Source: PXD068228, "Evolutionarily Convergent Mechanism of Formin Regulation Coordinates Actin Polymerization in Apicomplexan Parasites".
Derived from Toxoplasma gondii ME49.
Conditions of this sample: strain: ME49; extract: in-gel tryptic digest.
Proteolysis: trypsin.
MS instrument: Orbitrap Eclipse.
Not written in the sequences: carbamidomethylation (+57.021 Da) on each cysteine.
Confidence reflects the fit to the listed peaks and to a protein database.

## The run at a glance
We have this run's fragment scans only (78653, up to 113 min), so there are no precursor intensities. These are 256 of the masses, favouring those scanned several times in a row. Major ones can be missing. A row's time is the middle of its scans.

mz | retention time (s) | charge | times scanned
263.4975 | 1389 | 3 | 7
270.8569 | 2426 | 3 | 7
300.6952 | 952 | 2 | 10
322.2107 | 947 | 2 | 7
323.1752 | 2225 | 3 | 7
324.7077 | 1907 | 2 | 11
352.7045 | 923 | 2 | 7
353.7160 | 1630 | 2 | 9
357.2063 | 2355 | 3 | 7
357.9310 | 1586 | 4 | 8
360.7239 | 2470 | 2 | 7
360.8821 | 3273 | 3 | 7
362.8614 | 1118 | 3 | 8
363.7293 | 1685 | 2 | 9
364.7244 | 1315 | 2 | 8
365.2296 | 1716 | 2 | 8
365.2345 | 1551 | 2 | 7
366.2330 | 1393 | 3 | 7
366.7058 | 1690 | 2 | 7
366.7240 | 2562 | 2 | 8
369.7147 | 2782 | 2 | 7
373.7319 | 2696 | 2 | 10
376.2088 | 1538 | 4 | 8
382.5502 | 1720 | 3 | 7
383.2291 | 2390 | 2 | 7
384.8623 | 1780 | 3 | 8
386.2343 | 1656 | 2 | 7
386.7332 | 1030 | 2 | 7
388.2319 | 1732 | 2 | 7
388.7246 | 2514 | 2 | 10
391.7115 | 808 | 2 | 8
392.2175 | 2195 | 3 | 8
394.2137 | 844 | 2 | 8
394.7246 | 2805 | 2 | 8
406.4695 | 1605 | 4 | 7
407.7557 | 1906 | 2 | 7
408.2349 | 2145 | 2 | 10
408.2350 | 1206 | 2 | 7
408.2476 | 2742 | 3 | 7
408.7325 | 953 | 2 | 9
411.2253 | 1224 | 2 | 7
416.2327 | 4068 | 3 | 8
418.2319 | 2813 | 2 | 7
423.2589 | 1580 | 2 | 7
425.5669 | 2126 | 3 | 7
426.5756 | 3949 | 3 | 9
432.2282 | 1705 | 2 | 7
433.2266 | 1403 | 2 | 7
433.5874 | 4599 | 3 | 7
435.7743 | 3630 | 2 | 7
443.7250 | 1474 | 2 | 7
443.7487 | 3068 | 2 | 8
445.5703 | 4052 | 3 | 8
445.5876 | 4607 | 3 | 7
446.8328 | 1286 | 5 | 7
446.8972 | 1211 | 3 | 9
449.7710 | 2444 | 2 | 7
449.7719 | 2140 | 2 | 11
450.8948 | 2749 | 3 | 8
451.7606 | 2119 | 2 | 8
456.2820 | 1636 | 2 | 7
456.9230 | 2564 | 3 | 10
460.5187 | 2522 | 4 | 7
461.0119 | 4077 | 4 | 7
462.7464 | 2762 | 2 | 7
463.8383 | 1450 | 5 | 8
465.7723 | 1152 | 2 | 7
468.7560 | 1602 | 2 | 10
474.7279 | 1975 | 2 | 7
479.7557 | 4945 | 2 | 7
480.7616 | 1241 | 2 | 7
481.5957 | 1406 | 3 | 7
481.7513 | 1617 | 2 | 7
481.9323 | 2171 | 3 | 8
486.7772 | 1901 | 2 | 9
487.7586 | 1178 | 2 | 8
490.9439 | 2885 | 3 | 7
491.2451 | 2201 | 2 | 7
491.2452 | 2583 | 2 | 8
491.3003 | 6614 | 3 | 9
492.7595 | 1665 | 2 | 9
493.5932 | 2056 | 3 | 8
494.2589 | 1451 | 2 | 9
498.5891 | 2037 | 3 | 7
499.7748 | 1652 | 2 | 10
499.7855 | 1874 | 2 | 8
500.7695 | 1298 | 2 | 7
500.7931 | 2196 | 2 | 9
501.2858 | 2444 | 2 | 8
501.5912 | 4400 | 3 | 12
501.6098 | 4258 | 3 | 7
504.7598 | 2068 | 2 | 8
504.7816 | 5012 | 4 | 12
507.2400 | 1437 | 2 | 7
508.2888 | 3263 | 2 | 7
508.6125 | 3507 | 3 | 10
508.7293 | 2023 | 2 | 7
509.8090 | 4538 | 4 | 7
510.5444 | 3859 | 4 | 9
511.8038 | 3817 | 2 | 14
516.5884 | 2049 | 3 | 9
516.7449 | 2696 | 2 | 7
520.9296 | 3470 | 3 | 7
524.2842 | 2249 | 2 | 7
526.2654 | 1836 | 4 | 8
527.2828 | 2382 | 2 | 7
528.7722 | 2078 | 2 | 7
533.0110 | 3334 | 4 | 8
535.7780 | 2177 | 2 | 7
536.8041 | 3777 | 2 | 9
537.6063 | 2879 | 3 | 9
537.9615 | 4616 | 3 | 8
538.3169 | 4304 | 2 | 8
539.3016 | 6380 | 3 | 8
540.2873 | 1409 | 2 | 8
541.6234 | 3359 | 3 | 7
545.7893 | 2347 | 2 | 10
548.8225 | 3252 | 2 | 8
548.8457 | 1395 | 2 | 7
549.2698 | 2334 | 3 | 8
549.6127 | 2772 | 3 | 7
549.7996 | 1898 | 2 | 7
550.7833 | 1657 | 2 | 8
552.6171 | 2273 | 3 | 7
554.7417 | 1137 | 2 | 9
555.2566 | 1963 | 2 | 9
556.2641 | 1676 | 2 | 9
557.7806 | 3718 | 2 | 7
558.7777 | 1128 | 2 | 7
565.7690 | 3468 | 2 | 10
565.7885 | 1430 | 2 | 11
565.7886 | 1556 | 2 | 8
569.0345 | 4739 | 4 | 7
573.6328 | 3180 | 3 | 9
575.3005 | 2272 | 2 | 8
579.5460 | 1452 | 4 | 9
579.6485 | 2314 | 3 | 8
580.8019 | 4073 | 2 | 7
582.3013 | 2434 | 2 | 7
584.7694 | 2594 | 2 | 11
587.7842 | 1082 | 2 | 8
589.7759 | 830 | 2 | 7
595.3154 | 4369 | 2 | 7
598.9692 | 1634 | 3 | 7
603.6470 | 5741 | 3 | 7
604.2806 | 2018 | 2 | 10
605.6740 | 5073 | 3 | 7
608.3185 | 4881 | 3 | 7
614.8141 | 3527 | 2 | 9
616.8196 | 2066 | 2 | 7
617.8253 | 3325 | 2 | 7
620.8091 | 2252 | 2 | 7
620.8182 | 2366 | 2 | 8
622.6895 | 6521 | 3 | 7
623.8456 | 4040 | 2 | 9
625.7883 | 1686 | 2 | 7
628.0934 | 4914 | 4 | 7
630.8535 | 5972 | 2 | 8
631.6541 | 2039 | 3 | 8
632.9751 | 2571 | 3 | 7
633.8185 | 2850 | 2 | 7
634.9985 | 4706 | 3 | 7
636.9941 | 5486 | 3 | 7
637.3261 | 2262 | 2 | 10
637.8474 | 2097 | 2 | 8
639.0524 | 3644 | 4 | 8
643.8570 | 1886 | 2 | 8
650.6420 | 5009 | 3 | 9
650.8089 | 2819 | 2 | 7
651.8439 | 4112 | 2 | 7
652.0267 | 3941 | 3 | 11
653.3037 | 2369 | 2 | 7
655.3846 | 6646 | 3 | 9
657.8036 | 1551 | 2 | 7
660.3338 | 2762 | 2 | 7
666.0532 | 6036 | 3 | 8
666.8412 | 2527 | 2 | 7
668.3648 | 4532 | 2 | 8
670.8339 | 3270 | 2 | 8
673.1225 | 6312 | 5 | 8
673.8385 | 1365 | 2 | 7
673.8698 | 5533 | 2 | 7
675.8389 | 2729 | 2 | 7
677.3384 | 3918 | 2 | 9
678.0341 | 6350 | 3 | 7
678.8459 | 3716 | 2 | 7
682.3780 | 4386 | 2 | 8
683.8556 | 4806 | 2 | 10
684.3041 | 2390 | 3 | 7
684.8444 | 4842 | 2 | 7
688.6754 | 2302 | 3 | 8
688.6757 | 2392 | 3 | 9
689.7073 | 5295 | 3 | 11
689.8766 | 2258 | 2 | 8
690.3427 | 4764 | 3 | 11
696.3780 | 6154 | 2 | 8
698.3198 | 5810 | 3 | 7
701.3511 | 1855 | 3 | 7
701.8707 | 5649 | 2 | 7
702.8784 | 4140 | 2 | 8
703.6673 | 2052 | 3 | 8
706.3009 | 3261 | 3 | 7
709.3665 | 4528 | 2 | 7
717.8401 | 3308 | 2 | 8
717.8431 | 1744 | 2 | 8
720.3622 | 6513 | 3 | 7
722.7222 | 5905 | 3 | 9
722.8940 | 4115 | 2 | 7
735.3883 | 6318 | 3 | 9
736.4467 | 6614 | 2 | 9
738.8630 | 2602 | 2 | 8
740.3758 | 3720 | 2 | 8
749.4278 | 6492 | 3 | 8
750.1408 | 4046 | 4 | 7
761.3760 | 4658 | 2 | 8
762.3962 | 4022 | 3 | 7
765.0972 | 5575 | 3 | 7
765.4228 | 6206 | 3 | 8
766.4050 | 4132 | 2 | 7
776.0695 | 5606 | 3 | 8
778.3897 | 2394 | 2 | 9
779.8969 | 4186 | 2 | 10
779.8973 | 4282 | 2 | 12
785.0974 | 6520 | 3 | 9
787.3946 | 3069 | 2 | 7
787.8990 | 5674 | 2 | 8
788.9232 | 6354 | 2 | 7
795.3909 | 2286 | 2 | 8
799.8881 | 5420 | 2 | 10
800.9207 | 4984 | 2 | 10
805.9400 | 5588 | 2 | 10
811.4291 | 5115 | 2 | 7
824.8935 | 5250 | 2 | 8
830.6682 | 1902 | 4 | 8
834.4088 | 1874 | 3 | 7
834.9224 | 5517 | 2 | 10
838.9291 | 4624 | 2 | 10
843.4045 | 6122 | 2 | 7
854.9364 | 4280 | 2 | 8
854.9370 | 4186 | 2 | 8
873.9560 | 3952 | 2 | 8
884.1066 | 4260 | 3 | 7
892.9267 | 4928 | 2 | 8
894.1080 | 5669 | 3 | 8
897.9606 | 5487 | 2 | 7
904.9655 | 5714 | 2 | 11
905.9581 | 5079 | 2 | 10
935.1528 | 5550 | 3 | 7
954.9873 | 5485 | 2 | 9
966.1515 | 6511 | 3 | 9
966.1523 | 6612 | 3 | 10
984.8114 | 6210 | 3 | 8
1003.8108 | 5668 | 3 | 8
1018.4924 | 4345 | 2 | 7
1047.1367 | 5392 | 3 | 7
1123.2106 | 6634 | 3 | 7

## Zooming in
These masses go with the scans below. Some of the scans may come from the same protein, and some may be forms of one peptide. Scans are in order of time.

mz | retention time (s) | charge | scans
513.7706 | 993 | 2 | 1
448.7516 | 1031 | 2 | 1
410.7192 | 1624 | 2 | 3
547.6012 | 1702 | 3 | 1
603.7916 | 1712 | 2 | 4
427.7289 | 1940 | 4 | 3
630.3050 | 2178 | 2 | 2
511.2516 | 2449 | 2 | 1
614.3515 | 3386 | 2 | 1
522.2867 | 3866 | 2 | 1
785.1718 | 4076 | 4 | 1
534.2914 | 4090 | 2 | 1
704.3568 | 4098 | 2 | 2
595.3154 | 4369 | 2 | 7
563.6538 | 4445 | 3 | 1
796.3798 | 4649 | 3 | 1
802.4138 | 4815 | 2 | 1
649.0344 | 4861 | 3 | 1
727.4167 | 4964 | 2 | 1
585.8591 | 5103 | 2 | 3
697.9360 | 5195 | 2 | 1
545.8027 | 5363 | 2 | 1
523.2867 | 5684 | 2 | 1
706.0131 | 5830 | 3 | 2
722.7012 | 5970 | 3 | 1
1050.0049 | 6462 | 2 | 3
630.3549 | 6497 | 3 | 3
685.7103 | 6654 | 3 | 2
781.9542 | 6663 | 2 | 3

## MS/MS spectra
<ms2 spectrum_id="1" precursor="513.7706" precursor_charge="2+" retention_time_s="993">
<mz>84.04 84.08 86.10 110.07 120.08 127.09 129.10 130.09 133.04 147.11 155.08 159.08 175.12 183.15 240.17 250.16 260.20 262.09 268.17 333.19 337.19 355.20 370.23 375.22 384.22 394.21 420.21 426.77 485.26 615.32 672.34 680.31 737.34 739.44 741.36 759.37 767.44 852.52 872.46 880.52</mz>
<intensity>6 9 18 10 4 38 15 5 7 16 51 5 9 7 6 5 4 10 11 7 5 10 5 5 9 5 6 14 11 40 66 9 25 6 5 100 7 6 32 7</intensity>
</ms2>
Annotation: y1 +R (175.12), y3 +TG (333.19), y6 +PGQ (615.32), y7 +G (672.34), y8 +S (759.37), y9 +L (872.46), y10^2+ +P (485.26), b2 +GP (155.08), b3 +L (268.17), b4 +S (355.20), b3-18 (250.16), b4-18 (337.19), b5-18 (394.21), a2 (127.09), a3 (240.17), int. TG (159.08), immonium Q-17 (84.04), immonium L/I (86.10)
Sequence: GPLSGPGQTGR - almost certain, 99%
From: Filamin/ABP280 repeat-containing protein (TGME49_271780, S8F1N8)

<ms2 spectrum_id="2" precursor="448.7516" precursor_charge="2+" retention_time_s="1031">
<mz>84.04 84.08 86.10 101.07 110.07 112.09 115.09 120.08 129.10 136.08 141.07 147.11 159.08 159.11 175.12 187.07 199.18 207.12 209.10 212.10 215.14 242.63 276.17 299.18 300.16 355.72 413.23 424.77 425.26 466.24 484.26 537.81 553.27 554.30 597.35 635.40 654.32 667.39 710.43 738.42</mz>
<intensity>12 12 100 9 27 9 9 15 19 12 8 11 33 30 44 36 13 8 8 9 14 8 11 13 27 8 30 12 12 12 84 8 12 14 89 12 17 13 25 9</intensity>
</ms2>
Annotation: y1 +R (175.12), y2 +T (276.17), y3 +H (413.23), y4 +A (484.26), y4^2+ (242.63), y5 +L (597.35), y5^2+ (299.18), y6 +L (710.43), y6^2+ (355.72), b2 +DA (187.07), b3 +L (300.16), a2 (159.08), int. AH (209.10), immonium L/I (86.10), immonium H (110.07), immonium R-17 (112.09)
Sequence: DALLAHTR - almost certain, 99%
From: Pre-mRNA-processing factor 17 (TGME49_265410, A0A125YIT1)

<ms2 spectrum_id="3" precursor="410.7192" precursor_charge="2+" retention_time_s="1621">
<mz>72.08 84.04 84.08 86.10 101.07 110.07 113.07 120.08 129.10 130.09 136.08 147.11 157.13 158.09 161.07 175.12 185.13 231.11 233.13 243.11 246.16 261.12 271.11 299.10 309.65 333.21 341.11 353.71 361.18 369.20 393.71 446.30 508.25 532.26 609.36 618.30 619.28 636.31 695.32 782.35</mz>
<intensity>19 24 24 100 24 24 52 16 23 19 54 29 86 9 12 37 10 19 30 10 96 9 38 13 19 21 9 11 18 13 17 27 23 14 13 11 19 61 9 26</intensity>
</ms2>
Annotation: y1 +R (175.12), y2 +A (246.16), y3 +D (361.18), y4 +F (508.25), y5 +Q (636.31), b2 +AI (185.13), y1-17 (158.09), y5-18 (618.30), y5-17 (619.28), y5-18^2+ (309.65), a2 (157.13), immonium Q-17 (84.04), immonium L/I (86.10), immonium Q (101.07), immonium F (120.08)
Sequence: AIQFDAR - almost certain, 99%
From: Pre-mRNA-processing factor 17 (TGME49_265410, A0A125YIT1)
Probably mixed in: GMPYSYYHGR/3 at m/z 410.85, with y3 (369.20), y4 (532.26), y5 (695.32), y6 (782.35)

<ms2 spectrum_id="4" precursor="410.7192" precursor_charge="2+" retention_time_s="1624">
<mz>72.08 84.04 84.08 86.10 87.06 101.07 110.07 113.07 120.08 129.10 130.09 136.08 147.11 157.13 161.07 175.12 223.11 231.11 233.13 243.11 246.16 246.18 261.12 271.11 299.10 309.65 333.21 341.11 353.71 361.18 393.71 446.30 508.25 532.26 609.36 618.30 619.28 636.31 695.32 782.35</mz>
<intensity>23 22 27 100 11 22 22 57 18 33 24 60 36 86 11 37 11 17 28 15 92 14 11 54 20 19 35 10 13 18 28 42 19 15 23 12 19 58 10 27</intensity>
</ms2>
The same precursor as scan 3 and at about the same time. The peaks in common include scan 3's y1, y2, y3, y4 and y5.
Annotation: y1 +R (175.12), y2 +A (246.16), y3 +D (361.18), y4 +F (508.25), y5 +Q (636.31), y5-18 (618.30), y5-17 (619.28), y5-18^2+ (309.65), a2 (157.13), immonium Q-17 (84.04), immonium L/I (86.10), immonium Q (101.07), immonium F (120.08)
Sequence: AIQFDAR - almost certain, 99%
From: Pre-mRNA-processing factor 17 (TGME49_265410, A0A125YIT1)

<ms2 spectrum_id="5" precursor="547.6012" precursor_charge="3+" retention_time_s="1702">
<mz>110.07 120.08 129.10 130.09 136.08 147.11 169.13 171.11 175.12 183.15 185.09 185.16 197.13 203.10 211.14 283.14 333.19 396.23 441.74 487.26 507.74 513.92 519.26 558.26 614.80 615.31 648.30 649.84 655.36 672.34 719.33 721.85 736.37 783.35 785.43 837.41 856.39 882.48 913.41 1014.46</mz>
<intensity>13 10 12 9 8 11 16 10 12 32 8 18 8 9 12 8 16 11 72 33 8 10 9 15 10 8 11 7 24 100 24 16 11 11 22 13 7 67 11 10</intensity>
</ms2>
Annotation: y1 +R (175.12), y3 +GT (333.19), y5 +AD (519.26), y6 +E (648.30), y7 +A (719.33), y8 +H (856.39), y9 +G (913.41), y10 +T (1014.46), y10^2+ (507.74), y11^2+ +T (558.26), y12^2+ +L (614.80), y14^2+ +VD (721.85), y15^3+ +P (513.92), a2 (171.11), immonium H (110.07)
Sequence: TPVDLTTGHAEADGTR - almost certain, 99%
From: Filamin/ABP280 repeat-containing protein (TGME49_271780, S8F1N8)

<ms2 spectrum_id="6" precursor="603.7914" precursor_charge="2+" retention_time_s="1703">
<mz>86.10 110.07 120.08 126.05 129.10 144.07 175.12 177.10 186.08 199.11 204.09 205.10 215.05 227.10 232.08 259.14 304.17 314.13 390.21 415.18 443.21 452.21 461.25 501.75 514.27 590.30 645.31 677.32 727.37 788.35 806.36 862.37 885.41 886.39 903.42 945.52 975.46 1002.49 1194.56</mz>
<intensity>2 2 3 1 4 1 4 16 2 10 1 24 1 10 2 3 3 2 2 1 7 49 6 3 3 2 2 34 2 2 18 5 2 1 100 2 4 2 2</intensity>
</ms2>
Annotation: y1 +R (175.12), y3 +SQ (390.21), y4 +A (461.25), y5 +E (590.30), y6 +S (677.32), y7 +E (806.36), y8 +P (903.42), y8^2+ (452.21), y9 +V (1002.49), y9^2+ (501.75), b2 +GF (205.10), b3 +V (304.17), y7-18 (788.35), y8-18 (885.41), y8-18^2+ (443.21), b9-18 (886.39), a2 (177.10), int. PE-28 (199.11), int. PE (227.10), int. PES (314.13), immonium F (120.08)
Sequence: GFVPESEASQR - almost certain, 99%
From: Pre-mRNA-processing factor 17 (TGME49_265410, A0A125YIT1)

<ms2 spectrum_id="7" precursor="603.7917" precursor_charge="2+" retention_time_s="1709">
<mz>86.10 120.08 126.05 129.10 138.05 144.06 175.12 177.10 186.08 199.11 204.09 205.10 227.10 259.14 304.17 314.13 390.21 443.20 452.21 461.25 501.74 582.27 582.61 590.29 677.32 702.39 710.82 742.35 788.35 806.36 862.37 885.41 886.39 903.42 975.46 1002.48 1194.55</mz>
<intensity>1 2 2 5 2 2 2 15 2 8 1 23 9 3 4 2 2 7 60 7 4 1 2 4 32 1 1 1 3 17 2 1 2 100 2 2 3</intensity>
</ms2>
Same precursor as scan 6 and at about the same time. Recurring here: that scan's y4, y5, y6, y7, y8, y8^2+, y9 and y9^2+.
Annotation: y1 +R (175.12), y3 +SQ (390.21), y4 +A (461.25), y5 +E (590.29), y6 +S (677.32), y7 +E (806.36), y8 +P (903.42), y8^2+ (452.21), y9 +V (1002.48), y9^2+ (501.74), b2 +GF (205.10), b3 +V (304.17), y7-18 (788.35), y8-18 (885.41), y8-18^2+ (443.20), b9-18 (886.39), a2 (177.10), int. PE-28 (199.11), int. PE (227.10), int. PES (314.13), immonium F (120.08)
Sequence: GFVPESEASQR - almost certain, 99%
From: Pre-mRNA-processing factor 17 (TGME49_265410, A0A125YIT1)

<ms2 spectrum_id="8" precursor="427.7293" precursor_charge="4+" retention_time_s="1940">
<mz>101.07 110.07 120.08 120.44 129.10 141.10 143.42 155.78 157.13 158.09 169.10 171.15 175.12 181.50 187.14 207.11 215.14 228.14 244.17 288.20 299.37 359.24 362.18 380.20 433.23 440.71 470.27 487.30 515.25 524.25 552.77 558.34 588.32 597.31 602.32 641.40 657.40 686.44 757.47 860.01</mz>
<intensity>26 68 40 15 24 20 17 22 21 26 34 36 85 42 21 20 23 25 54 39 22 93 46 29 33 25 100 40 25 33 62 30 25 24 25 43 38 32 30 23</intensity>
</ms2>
Annotation: y1 +R (175.12), y2 +I (288.20), y3 +A (359.24), y4 +Q (487.30), b3 +EIH (380.20), y1-17 (158.09), y4-17 (470.27), b3-18 (362.18), b4-18 (433.23), b10-18^2+ (524.25), b11-18^2+ (552.77), a2 (215.14), int. VQ (228.14), immonium Q (101.07), immonium H (110.07)
Sequence: EIHAYVGHTGGVQAIR - highly likely, 90%
From: Pre-mRNA-processing factor 17 (TGME49_265410, A0A125YIT1)

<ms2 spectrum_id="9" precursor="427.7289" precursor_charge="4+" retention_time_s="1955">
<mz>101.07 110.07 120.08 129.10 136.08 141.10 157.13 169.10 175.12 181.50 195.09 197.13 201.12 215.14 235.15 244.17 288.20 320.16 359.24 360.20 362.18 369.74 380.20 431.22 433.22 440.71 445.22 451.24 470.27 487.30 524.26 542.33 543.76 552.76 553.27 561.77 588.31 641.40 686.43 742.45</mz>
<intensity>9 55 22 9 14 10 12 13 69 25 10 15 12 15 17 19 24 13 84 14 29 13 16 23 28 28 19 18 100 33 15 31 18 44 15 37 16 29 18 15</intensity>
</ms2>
Same precursor as scan 8 and at about the same time. Shared peaks include that scan's b3, y1, y2, y3 and y4.
Annotation: y1 +R (175.12), y2 +I (288.20), y3 +A (359.24), y4 +Q (487.30), b3 +EIH (380.20), b11^2+ (561.77), y4-17 (470.27), b3-18 (362.18), b4-18 (433.22), b8-18^2+ (445.22), b10-18^2+ (524.26), b11-18^2+ (552.76), a2 (215.14), int. GH (195.09), int. YVG (320.16), immonium Q (101.07), immonium H (110.07), immonium Y (136.08)
Sequence: EIHAYVGHTGGVQAIR - highly likely, 90%
From: Pre-mRNA-processing factor 17 (TGME49_265410, A0A125YIT1)

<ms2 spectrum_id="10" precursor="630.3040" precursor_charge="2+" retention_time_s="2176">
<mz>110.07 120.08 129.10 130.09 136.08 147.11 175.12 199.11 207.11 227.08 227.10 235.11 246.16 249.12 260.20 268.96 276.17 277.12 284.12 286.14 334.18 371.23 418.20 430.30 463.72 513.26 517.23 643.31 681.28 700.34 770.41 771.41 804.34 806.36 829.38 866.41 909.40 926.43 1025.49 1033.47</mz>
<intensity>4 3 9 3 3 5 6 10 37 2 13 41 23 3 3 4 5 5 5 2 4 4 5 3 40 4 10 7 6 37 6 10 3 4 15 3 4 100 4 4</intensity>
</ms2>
Annotation: y1 +R (175.12), y2 +A (246.16), y4 +GD (418.20), y6 +PQ (643.31), y7 +G (700.34), y8 +E (829.38), y9 +P (926.43), y9^2+ (463.72), y10 +V (1025.49), y10^2+ (513.26), b2 +SF (235.11), b3 +V (334.18), y9-17 (909.40), a2 (207.11), int. PE-28 (199.11), int. PE (227.10), int. PEG (284.12), immonium F (120.08)
Sequence: SFVPEGPQGDAR - almost certain, 99%
From: Filamin/ABP280 repeat-containing protein (TGME49_271780, S8F1N8)

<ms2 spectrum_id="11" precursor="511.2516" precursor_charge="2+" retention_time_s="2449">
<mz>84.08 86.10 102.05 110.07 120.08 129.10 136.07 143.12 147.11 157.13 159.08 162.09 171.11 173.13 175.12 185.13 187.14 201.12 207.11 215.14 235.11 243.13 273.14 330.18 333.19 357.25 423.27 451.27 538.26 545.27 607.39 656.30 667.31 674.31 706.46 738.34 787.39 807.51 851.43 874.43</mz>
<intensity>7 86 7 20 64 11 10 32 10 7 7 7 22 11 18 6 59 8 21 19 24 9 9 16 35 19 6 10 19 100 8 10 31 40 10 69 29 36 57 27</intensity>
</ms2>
Annotation: y1 +R (175.12), y3 +TG (333.19), y5 +PD (545.27), y5^2+ (273.14), y6 +E (674.31), y7 +I (787.39), y8 +S (874.43), b2 +FS (235.11), y6-18 (656.30), b3-18 (330.18), a2 (207.11), int. TG (159.08), int. SI-28 (173.13), int. SI (201.12), int. IE-28 (215.14), int. IE (243.13), immonium L/I (86.10), immonium E (102.05), immonium F (120.08)
Sequence: FSIEPDTGR - almost certain, 99%
From: Filamin/ABP280 repeat-containing protein (TGME49_271780, S8F1N8)

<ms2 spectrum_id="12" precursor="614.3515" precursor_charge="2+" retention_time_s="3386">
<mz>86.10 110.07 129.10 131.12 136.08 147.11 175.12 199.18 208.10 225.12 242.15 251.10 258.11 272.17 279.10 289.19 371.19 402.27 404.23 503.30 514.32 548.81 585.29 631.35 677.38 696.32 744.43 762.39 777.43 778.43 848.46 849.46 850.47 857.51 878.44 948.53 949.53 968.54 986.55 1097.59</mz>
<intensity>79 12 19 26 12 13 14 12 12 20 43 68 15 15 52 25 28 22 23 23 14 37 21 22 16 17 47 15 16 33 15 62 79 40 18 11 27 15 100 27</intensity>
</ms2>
Annotation: y1 +K (147.11), y3 +AA (289.19), y4 +I (402.27), y7 +ENV (744.43), y8 +I (857.51), y9 +E (986.55), b2 +IQ (242.15), b3 +E (371.19), y1-18 (129.10), y9-18 (968.54), y10-17 (1097.59), y10-18^2+ (548.81), b2-17 (225.12), int. QE (258.11), immonium L/I (86.10)
Sequence: IQEIENVIAAK - almost certain, 99%
From: Filamin/ABP280 repeat-containing protein (TGME49_271780, S8F1N8)

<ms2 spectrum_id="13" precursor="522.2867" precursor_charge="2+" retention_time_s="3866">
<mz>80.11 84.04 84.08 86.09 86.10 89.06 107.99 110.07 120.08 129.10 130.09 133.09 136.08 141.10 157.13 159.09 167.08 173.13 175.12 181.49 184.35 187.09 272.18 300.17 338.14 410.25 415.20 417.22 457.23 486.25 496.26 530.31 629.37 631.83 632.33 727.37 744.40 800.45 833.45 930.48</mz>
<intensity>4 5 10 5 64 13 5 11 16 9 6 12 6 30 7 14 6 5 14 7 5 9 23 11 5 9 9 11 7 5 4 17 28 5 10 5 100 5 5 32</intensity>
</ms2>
Annotation: y1 +R (175.12), y3 +NQ (417.22), y4 +L (530.31), y5 +V (629.37), y6 +D (744.40), y7 +W (930.48), b2 +IW (300.17), b3 +D (415.20), y6-17 (727.37), y7-17^2+ (457.23), a2 (272.18), immonium Q-17 (84.04), immonium L/I (86.10), immonium W (159.09)
Sequence: IWDVLNQR - almost certain, 99%
From: Pre-mRNA-processing factor 17 (TGME49_265410, A0A125YIT1)

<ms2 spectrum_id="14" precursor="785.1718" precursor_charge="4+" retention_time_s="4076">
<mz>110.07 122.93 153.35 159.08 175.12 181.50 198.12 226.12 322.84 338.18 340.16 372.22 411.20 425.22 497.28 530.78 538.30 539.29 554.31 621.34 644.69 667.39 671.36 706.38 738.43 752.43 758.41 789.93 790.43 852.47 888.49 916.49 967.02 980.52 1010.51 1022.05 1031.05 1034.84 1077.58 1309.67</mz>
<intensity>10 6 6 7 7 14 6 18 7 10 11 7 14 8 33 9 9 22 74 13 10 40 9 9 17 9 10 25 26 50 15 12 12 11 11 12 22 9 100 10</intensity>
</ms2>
Annotation: y1 +R (175.12), y4 +PPQ (497.28), y5 +G (554.31), y6 +I (667.39), y7 +A (738.43), y8 +N (852.47), y9 +Q (980.52), y10 +P (1077.58), y10^2+ (539.29), b3 +LSH (338.18), b4 +S (425.22), b5 +L (538.30), b7 +TI (752.43), b10 +GNS (1010.51), b15^2+ (789.93), b18^2+ +PVG (916.49), b19^2+ +T (967.02), b20^2+ +Q (1031.05), y10-17^2+ (530.78), b6-18 (621.34), b20-18^2+ (1022.05), int. GT (159.08), int. QP-28 (198.12), int. QP (226.12), int. PQN (340.16), int. PQNA (411.20), immonium H (110.07), b15^2+ 13C (790.43)
Sequence: LSHSLTIGNSPFRPAPVGTQPQNAIGPPQR - almost certain, 99%
From: Filamin/ABP280 repeat-containing protein (TGME49_271780, S8F1N8)

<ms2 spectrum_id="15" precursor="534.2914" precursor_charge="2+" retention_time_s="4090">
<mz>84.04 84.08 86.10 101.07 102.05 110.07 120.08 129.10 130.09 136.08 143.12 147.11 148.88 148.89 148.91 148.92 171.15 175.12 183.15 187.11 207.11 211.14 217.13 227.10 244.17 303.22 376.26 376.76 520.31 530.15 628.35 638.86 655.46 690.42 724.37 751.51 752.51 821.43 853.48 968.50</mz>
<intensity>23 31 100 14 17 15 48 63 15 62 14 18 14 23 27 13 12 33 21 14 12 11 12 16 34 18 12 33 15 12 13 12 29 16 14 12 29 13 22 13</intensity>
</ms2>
Annotation: y1 +K (147.11), y2 +P (244.17), y4 +YL (520.31), y6 +AV (690.42), y7 +Y (853.48), y8 +D (968.50), y1-18 (129.10), y1-17 (130.09), a2 (187.11), immonium K-17 (84.08), immonium L/I (86.10), immonium Y (136.08)
Sequence: VDYAVYLPK - almost certain, 99%
From: Filamin/ABP280 repeat-containing protein (TGME49_271780, S8F1N8)

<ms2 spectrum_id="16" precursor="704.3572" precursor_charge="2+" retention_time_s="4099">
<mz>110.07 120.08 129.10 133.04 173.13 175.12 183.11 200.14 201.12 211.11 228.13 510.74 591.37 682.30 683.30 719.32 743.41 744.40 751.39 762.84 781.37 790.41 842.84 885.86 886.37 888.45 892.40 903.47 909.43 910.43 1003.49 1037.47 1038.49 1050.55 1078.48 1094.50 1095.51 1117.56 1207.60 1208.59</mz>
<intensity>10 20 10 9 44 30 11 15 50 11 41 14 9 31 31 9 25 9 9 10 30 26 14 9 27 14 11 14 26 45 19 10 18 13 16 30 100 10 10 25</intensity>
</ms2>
Annotation: y1 +R (175.12), y5 (682.30), y6 +V (781.37), y7 +Q (909.43), y8 +Q (1037.47), y9 +G (1094.50), y10 +L (1207.60), b2 +SL (201.12), y7-17 (892.40), b2-18 (183.11), a2 (173.13), immonium F (120.08), immonium C(cam) (133.04)
Sequence: SLLGQQVCAFER - almost certain, 99%
From: Filamin/ABP280 repeat-containing protein (TGME49_271780, S8F1N8)

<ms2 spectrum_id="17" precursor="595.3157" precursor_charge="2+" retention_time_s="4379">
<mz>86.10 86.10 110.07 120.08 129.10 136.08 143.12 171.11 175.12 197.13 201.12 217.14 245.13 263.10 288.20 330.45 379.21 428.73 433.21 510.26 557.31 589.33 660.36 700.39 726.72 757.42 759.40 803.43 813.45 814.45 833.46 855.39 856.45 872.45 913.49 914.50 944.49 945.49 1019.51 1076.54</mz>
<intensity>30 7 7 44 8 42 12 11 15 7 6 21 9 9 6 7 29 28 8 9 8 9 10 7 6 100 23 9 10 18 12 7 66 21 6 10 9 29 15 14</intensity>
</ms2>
Annotation: y1 +R (175.12), y5 (589.33), y6 +A (660.36), y7 +P (757.42), y7^2+ (379.21), y8 +D (872.45), y9 +F (1019.51), y9^2+ (510.26), y10 +G (1076.54), b2 +LG (171.11), b4 +FD (433.21), a2 (143.12), int. FD (263.10), immonium L/I (86.10), immonium F (120.08)
Sequence: LGFDPASDIVR - almost certain, 99%
From: Helicase-associated domain-containing protein (TGME49_215030, S8ESV7)

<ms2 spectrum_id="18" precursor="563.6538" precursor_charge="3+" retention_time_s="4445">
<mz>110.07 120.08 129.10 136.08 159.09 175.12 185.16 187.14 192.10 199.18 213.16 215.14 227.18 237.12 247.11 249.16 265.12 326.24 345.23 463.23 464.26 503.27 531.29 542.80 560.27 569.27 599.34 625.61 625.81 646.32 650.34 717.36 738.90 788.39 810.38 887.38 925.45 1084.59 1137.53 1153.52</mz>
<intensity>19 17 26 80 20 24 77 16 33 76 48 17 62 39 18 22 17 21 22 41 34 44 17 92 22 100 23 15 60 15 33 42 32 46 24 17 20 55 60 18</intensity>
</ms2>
Annotation: y1 +R (175.12), y3 +AV (345.23), y5 +AD (531.29), y6 +D (646.32), y7 +A (717.36), y8 +A (788.39), y9 +H (925.45), y9^2+ (463.23), y11 +PD (1137.53), y11^2+ (569.27), y12^2+ +L (625.81), y14^2+ +LL (738.90), b2 +LV (213.16), b3 +L (326.24), y11-18^2+ (560.27), a2 (185.16), int. LL-28 (199.18), int. LL (227.18), immonium H (110.07)
Sequence: LVLLLPDHAADADAVR - highly likely, 90%
From: Helicase-associated domain-containing protein (TGME49_215030, S8ESV7)

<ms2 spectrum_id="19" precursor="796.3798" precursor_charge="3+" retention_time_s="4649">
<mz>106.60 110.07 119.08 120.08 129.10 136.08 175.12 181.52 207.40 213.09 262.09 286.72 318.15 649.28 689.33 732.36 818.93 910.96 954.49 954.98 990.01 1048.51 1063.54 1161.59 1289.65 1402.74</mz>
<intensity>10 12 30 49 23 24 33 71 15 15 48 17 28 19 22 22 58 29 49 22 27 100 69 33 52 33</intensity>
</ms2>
Annotation: y1 +R (175.12), y6 (689.33), y9 +PYV (1048.51), y10 +L (1161.59), y11 +Q (1289.65), y12 +L (1402.74), y14^2+ +PH (818.93), y16^2+ +PS (910.96), y17^2+ +S (954.49), y18^2+ +A (990.01), y19^2+ +F (1063.54), b2 +TC (262.09), immonium H (110.07), immonium F (120.08), immonium Y (136.08)
Sequence: TCFASPSPHLQLPYVNAEEAR - highly likely, 90%
From: Filamin/ABP280 repeat-containing protein (TGME49_271780, S8F1N8)

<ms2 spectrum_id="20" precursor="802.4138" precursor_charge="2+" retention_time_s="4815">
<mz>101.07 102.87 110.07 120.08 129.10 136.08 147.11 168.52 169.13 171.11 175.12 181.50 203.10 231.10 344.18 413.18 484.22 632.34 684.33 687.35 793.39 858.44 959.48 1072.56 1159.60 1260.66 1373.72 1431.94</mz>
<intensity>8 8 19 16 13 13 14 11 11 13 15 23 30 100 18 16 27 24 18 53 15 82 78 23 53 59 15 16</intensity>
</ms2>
Annotation: y1 +K (147.11), y5 (632.34), y7 +PE (858.44), y8 +T (959.48), y9 +L (1072.56), y10 +S (1159.60), y11 +T (1260.66), y12 +L (1373.72), b2 +TE (231.10), b3 +L (344.18), y1-18 (129.10), a2 (203.10), int. AV (171.11), int. PEW (413.18), int. PEWA (484.22)
Sequence: TELTSLTPEWAVEK - almost certain, 99%
From: Filamin/ABP280 repeat-containing protein (TGME49_271780, S8F1N8)

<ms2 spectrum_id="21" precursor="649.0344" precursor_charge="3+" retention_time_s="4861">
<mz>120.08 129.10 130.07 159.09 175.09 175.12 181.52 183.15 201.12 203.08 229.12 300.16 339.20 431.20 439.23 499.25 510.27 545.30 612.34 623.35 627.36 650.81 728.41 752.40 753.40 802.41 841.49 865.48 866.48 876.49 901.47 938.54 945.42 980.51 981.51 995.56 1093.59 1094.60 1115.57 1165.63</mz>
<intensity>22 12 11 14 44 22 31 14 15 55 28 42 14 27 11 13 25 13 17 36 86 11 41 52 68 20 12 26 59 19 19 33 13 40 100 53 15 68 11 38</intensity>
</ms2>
Annotation: y1 +R (175.12), y5 (627.36), y6 +T (728.41), y7 +L (841.49), y8 +P (938.54), y9 +G (995.56), b2 +ID (229.12), b3 +A (300.16), b6 +LQA (612.34), a2 (201.12), int. PLQ (339.20)
Sequence: IDALQAPLQGPLTPQQVR - almost certain, 99%
From: Pre-mRNA-processing factor 17 (TGME49_265410, A0A125YIT1)

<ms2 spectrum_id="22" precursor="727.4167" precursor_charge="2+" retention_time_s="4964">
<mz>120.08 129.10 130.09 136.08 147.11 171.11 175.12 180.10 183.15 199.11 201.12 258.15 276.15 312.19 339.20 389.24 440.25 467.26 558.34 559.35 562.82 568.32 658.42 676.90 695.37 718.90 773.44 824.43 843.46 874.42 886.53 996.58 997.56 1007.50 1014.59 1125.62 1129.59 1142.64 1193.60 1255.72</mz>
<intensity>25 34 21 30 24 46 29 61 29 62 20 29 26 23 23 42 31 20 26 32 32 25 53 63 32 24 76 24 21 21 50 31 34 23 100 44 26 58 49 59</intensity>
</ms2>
Annotation: y1 +K (147.11), y2 +E (276.15), y3 +L (389.24), y5 +GL (559.35), y6 +V (658.42), y7 +D (773.44), y8 +I (886.53), y9 +Q (1014.59), y10 +Q (1142.64), y11 +L (1255.72), y12^2+ +P (676.90), b2 +TP (199.11), b3 +L (312.19), b4 +Q (440.25), b5 +Q (568.32), y1-18 (129.10), y1-17 (130.09), y2-18 (258.15), y9-18 (996.58), y9-17 (997.56), y10-17 (1125.62), y10-18^2+ (562.82), a2 (171.11), precursor-17^2+ (718.90), int. PLQ (339.20), int. PLQQ (467.26), int. PLQQID (695.37)
Sequence: TPLQQIDVGLLEK - almost certain, 99%
From: Filamin/ABP280 repeat-containing protein (TGME49_271780, S8F1N8)

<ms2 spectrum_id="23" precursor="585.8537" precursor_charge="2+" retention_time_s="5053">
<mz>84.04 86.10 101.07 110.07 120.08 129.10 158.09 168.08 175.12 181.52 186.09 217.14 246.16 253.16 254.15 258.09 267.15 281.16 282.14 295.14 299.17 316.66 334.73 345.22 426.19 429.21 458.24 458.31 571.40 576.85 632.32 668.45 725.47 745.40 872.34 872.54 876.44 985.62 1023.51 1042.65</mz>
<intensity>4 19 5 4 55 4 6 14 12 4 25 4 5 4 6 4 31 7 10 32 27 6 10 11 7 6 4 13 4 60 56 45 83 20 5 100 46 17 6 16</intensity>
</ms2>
Annotation: y1 +R (175.12), y2 +A (246.16), y3 +V (345.22), y4 +I (458.31), y5 +L (571.40), y6 +P (668.45), y6^2+ (334.73), y7 +G (725.47), y8 +F (872.54), y9 +I (985.62), y10 +G (1042.65), b2 +QG (186.09), b3 +I (299.17), b2-18 (168.08), b3-18 (281.16), b3-17 (282.14), b4-17 (429.21), a1 (101.07), a2 (158.09), precursor-18^2+ (576.85), immonium Q-17 (84.04), immonium L/I (86.10), immonium F (120.08)
Sequence: QGIFGPLIVAR - almost certain, 99%
From: Filamin/ABP280 repeat-containing protein (TGME49_271780, S8F1N8)
Probably mixed in: FFMLPCVTR/2 at m/z 585.79, with b2 (295.14), b3 (426.19), y5 (632.32), y6 (745.40), y7 (876.44), y8 (1023.51)

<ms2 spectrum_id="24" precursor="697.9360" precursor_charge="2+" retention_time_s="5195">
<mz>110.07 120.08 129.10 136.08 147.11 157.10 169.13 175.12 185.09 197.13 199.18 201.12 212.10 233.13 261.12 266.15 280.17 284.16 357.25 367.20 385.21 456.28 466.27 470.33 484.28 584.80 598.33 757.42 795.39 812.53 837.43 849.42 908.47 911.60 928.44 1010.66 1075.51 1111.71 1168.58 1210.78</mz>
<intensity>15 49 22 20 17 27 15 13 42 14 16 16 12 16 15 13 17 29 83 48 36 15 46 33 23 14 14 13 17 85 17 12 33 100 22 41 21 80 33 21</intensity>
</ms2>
Annotation: y1 +K (147.11), y3 +PL (357.25), y4 +L (470.33), y8 (812.53), y9 +V (911.60), y10 +V (1010.66), y11 +T (1111.71), y12 +V (1210.78), b2 +SP (185.09), b3 +V (284.16), b4 +T (385.21), b5 +V (484.28), y1-18 (129.10), b3-18 (266.15), b4-18 (367.20), b5-18 (466.27), a2 (157.10), a5 (456.28), int. PV-28 (169.13), int. PV (197.13), int. VT (201.12)
Sequence: SPVTVVGTAILPLK - almost certain, 99%
From: Filamin/ABP280 repeat-containing protein (TGME49_271780, S8F1N8)

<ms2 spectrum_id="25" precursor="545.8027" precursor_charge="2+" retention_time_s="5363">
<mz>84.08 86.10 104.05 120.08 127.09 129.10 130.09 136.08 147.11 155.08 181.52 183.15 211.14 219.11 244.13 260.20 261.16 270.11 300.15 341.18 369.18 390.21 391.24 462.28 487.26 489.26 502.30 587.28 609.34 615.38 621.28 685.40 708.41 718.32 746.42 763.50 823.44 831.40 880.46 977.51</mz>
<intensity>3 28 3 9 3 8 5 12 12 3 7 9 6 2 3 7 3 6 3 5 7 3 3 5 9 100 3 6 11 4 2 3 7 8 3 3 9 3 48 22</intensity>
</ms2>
Annotation: y1 +K (147.11), y2 +L (260.20), y3 +M (391.24), y4 +A (462.28), y5 +F (609.34), y6 +V (708.41), y7 +D (823.44), y8 +G (880.46), y9 +P (977.51), y9^2+ (489.26), b2 +LP (211.14), b8 (831.40), y1-18 (129.10), y1-17 (130.09), a2 (183.15), int. PG-28 (127.09), int. PG (155.08), int. FA (219.11), int. PGD (270.11), int. PGDV (369.18), int. PGDVFA (587.28), immonium K-17 (84.08), immonium L/I (86.10), immonium M (104.05), immonium F (120.08)
Sequence: LPGDVFAMLK - almost certain, 99%
From: Filamin/ABP280 repeat-containing protein (TGME49_271780, S8F1N8)

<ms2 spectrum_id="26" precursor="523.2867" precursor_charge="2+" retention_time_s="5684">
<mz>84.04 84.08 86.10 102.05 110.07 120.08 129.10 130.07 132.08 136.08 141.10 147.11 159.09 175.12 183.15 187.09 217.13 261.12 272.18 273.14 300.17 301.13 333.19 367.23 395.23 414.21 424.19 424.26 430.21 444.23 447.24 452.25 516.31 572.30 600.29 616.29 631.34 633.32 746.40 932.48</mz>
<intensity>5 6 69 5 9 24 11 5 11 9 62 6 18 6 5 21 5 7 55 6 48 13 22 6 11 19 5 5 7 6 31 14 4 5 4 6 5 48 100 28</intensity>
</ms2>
Annotation: y1 +K (147.11), y2 +W (333.19), y3 +N (447.24), y4 +W (633.32), y5 +I (746.40), y6 +W (932.48), b2 +LW (300.17), y1-18 (129.10), y3-17 (430.21), y4-17 (616.29), a2 (272.18), int. WN-28 (273.14), int. WN (301.13), int. IWN (414.21), int. WIWN (600.29), immonium K-17 (84.08), immonium L/I (86.10), immonium W (159.09)
Sequence: LWIWNWK - almost certain, 99%
From: Pre-mRNA-processing factor 17 (TGME49_265410, A0A125YIT1)

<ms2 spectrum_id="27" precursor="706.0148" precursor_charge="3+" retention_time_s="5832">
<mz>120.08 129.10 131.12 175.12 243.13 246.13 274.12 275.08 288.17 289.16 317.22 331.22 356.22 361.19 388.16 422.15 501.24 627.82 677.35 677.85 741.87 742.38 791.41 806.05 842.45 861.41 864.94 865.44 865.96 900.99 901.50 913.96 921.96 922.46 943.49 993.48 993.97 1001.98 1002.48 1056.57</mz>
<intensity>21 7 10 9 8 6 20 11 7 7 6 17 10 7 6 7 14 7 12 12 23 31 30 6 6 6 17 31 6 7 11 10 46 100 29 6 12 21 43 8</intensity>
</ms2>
Annotation: y1 +R (175.12), y2 +R (331.22), y10^2+ (627.82), y11^2+ +V (677.35), y12^2+ +E (741.87), y13^2+ +V (791.41), y14^2+ +F (864.94), y15^2+ +N (921.96), y16^2+ +C (1001.98), b2 +IC (274.12), b3 +N (388.16), a2 (246.13), int. EL (243.13), int. CN (275.08), int. NFV (361.19), int. CNF (422.15), immonium F (120.08), y11^2+ 13C (677.85), y12^2+ 13C (742.38), y14^2+ 13C (865.44), y15^2+ 13C (922.46), y16^2+ 13C (1002.48)
Sequence: ICNFVEVFNAYAELDRR - almost certain, 99%
From: Filamin/ABP280 repeat-containing protein (TGME49_271780, S8F1N8)

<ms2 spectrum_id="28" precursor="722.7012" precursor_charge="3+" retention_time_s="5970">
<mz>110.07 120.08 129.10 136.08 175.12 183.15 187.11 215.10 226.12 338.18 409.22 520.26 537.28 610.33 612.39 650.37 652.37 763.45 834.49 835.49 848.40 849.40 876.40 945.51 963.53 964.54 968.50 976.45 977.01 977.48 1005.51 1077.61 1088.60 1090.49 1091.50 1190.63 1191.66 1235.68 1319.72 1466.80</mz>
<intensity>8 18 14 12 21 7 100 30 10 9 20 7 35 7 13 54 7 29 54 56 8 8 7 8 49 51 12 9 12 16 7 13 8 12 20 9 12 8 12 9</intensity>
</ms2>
Annotation: y1 +R (175.12), y2 +Y (338.18), y3 +A (409.22), y4 +Q (537.28), y5 +L (650.37), y6 +L (763.45), y7 +A (834.49), y8 +E (963.53), b2 +DV (215.10), b7 (848.40), b8 +Q (976.45), b9 +N (1090.49), y4-17 (520.26), y8-18 (945.51), a2 (187.11), immonium F (120.08), immonium Y (136.08), y7 13C (835.49), b7 13C (849.40), y8 13C (964.54)
Sequence: DVEDNKFQNLEALLQAYR - almost certain, 99%
From: Filamin/ABP280 repeat-containing protein (TGME49_271780, S8F1N8)

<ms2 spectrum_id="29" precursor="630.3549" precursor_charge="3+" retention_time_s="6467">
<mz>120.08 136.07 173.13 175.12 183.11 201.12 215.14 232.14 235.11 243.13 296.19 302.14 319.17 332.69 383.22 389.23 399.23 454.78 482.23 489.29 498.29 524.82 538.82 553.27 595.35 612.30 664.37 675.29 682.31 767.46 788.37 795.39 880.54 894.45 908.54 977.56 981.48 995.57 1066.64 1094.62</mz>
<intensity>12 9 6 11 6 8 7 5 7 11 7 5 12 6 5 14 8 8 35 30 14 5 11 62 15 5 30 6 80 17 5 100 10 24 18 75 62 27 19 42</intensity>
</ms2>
Annotation: y1 +R (175.12), y2 +G (232.14), y3 +S (319.17), y4 +Y (482.23), y5 +A (553.27), y6 +E (682.31), y7 +I (795.39), y8 +V (894.45), y9 +S (981.48), b3 +RLE (399.23), b5 +PV (595.35), b8 +SLL (908.54), b8^2+ (454.78), b9 +S (995.57), b9^2+ (498.29), y3-17 (302.14), b6-18 (664.37), b6-18^2+ (332.69), b7-18^2+ (389.23), b9-18 (977.56), b9-18^2+ (489.29), b10-18^2+ (538.82), int. SL-28 (173.13), int. SL-18 (183.11), int. SL (201.12), int. LE-28 (215.14), int. AY (235.11), int. LE (243.13), immonium Y (136.07)
Sequence: RLEPVSLLSVIEAYSGR - almost certain, 99%
From: Filamin/ABP280 repeat-containing protein (TGME49_271780, S8F1N8)

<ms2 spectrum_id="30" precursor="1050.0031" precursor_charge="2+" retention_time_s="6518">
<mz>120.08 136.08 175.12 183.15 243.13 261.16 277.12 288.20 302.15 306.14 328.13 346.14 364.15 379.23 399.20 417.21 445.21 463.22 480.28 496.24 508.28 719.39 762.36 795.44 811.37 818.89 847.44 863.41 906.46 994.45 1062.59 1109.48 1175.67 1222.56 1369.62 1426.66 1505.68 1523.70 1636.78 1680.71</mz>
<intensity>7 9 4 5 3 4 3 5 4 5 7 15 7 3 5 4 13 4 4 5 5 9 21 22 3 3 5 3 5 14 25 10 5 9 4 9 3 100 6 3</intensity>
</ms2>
Annotation: y1 +R (175.12), y7 (719.39), y9 +CD (994.45), y10 +D (1109.48), y11 +I (1222.56), y12 +F (1369.62), y13 +G (1426.66), y14 +P (1523.70), y14^2+ (762.36), y15 +I (1636.78), y15^2+ (818.89), b2 +EF (277.12), b3 +S (364.15), b4 +V (463.22), y14-18 (1505.68), b3-18 (346.14), b4-18 (445.21), int. PGF (302.15), immonium F (120.08)
Sequence: EFSVIPGFIDCDAAMSIAR - almost certain, 99%
From: Filamin/ABP280 repeat-containing protein (TGME49_271780, S8F1N8)

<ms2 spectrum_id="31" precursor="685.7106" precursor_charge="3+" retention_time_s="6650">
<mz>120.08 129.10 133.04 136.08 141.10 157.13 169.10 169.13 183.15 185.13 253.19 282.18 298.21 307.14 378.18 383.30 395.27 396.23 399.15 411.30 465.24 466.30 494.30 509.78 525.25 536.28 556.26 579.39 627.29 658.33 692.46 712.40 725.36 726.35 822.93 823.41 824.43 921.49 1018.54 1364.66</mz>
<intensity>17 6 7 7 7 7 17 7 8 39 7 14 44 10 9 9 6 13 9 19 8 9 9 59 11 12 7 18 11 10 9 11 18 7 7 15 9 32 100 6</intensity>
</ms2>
Annotation: y2 +CK (307.14), y3 +A (378.18), y4 +F (525.25), y6 +SI (725.36), y7 +V (824.43), y8 +P (921.49), y9 +P (1018.54), y9^2+ (509.78), b2 +IA (185.13), b3 +L (298.21), b4 +L (411.30), b6 +PA (579.39), y1-18 (129.10), y10-18^2+ (536.28), a2 (157.13), a4 (383.30), int. PA-28 (141.10), int. PA (169.10), int. LPA (282.18), int. ALLP (395.27), int. PAIN (396.23), int. PAINC (556.26), int. PAINCA (627.29), immonium F (120.08), immonium C(cam) (133.04)
Sequence: IALLPAINCAPPVSIFACK - almost certain, 99%
From: Pre-mRNA-processing factor 17 (TGME49_265410, A0A125YIT1)

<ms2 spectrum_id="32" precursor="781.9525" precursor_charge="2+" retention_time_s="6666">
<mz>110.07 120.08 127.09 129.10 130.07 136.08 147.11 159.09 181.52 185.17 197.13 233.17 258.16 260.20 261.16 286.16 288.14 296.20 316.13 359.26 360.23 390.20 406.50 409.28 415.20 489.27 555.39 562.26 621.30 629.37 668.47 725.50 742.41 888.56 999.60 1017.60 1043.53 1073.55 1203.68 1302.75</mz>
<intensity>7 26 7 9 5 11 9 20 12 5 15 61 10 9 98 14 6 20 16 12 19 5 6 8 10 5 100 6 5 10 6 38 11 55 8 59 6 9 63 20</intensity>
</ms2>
Annotation: y1 +K (147.11), y2 +I (260.20), y3 +V (359.26), y5 +PV (555.39), y6 +I (668.47), y7 +G (725.50), y8 +Y (888.56), y9 +E (1017.60), y10 +W (1203.68), y11 +V (1302.75), b2 +LF (261.16), b3 +V (360.23), y1-18 (129.10), y9-18 (999.60), a2 (233.17), int. PV (197.13), int. VW-28 (258.16), int. VW (286.16), int. WE-28 (288.14), int. PVV (296.20), int. WE (316.13), int. IPVV (409.28), int. VWE (415.20), immonium F (120.08), immonium Y (136.08), immonium W (159.09)
Sequence: LFVWEYGIPVVIK - almost certain, 99%
From: Pre-mRNA-processing factor 17 (TGME49_265410, A0A125YIT1)

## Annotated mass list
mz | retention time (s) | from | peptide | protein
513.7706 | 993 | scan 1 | GPLSGPGQTGR | Filamin/ABP280 repeat-containing protein (S8F1N8)
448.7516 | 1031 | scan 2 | DALLAHTR | Pre-mRNA-processing factor 17 (A0A125YIT1)
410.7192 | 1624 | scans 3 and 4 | AIQFDAR | Pre-mRNA-processing factor 17 (A0A125YIT1)
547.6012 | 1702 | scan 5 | TPVDLTTGHAEADGTR | Filamin/ABP280 repeat-containing protein (S8F1N8)
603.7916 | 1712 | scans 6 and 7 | GFVPESEASQR | Pre-mRNA-processing factor 17 (A0A125YIT1)
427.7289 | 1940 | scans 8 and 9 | EIHAYVGHTGGVQAIR | Pre-mRNA-processing factor 17 (A0A125YIT1)
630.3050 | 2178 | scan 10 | SFVPEGPQGDAR | Filamin/ABP280 repeat-containing protein (S8F1N8)
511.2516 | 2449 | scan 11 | FSIEPDTGR | Filamin/ABP280 repeat-containing protein (S8F1N8)
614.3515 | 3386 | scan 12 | IQEIENVIAAK | Filamin/ABP280 repeat-containing protein (S8F1N8)
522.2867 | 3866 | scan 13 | IWDVLNQR | Pre-mRNA-processing factor 17 (A0A125YIT1)
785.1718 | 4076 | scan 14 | LSHSLTIGNSPFRPAPVGTQPQNAIGPPQR | Filamin/ABP280 repeat-containing protein (S8F1N8)
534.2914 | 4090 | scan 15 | VDYAVYLPK | Filamin/ABP280 repeat-containing protein (S8F1N8)
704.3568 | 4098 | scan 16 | SLLGQQVCAFER | Filamin/ABP280 repeat-containing protein (S8F1N8)
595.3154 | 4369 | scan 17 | LGFDPASDIVR | Helicase-associated domain-containing protein (S8ESV7)
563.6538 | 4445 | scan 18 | LVLLLPDHAADADAVR | Helicase-associated domain-containing protein (S8ESV7)
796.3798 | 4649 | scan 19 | TCFASPSPHLQLPYVNAEEAR | Filamin/ABP280 repeat-containing protein (S8F1N8)
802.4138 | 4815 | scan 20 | TELTSLTPEWAVEK | Filamin/ABP280 repeat-containing protein (S8F1N8)
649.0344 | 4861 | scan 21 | IDALQAPLQGPLTPQQVR | Pre-mRNA-processing factor 17 (A0A125YIT1)
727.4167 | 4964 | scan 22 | TPLQQIDVGLLEK | Filamin/ABP280 repeat-containing protein (S8F1N8)
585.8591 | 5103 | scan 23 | QGIFGPLIVAR | Filamin/ABP280 repeat-containing protein (S8F1N8)
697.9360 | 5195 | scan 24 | SPVTVVGTAILPLK | Filamin/ABP280 repeat-containing protein (S8F1N8)
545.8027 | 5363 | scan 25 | LPGDVFAMLK | Filamin/ABP280 repeat-containing protein (S8F1N8)
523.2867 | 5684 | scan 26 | LWIWNWK | Pre-mRNA-processing factor 17 (A0A125YIT1)
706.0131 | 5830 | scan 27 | ICNFVEVFNAYAELDRR | Filamin/ABP280 repeat-containing protein (S8F1N8)
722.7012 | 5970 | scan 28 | DVEDNKFQNLEALLQAYR | Filamin/ABP280 repeat-containing protein (S8F1N8)
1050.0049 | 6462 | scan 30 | EFSVIPGFIDCDAAMSIAR | Filamin/ABP280 repeat-containing protein (S8F1N8)
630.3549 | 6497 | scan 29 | RLEPVSLLSVIEAYSGR | Filamin/ABP280 repeat-containing protein (S8F1N8)
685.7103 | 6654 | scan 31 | IALLPAINCAPPVSIFACK | Pre-mRNA-processing factor 17 (A0A125YIT1)
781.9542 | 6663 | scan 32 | LFVWEYGIPVVIK | Pre-mRNA-processing factor 17 (A0A125YIT1)

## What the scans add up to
- Scans 1, 5, 10, 11, 12, 14, 15, 16, 19, 20, 22, 23, 24, 25, 27, 28, 29 and 30: 18 peptides of Filamin/ABP280 repeat-containing protein (TGME49_271780, S8F1N8). These scans cover residues 731-746, 979-1008, 1015-1028, 1089-1105, 1332-1342, 1395-1406, 1670-1683, 1741-1761, 1838-1859, 1916-1944, 2115-2132, 2177-2187, 2235-2245, 2350-2358, 2475-2484 and 2590-2608 of its 2777 residues.
- Scans 2, 3, 4, 6, 7, 8, 9, 13, 21, 26, 31 and 32: 9 peptides of Pre-mRNA-processing factor 17 (TGME49_265410, A0A125YIT1). These scans cover residues 51-69, 92-109, 157-164, 183-193, 310-325, 345-352, 428-434, 470-482 and 560-566 of its 607 residues.
- Scans 17 and 18: 2 peptides of Helicase-associated domain-containing protein (TGME49_215030, S8ESV7). These scans cover residues 226-236 and 443-458 of its 1862 residues.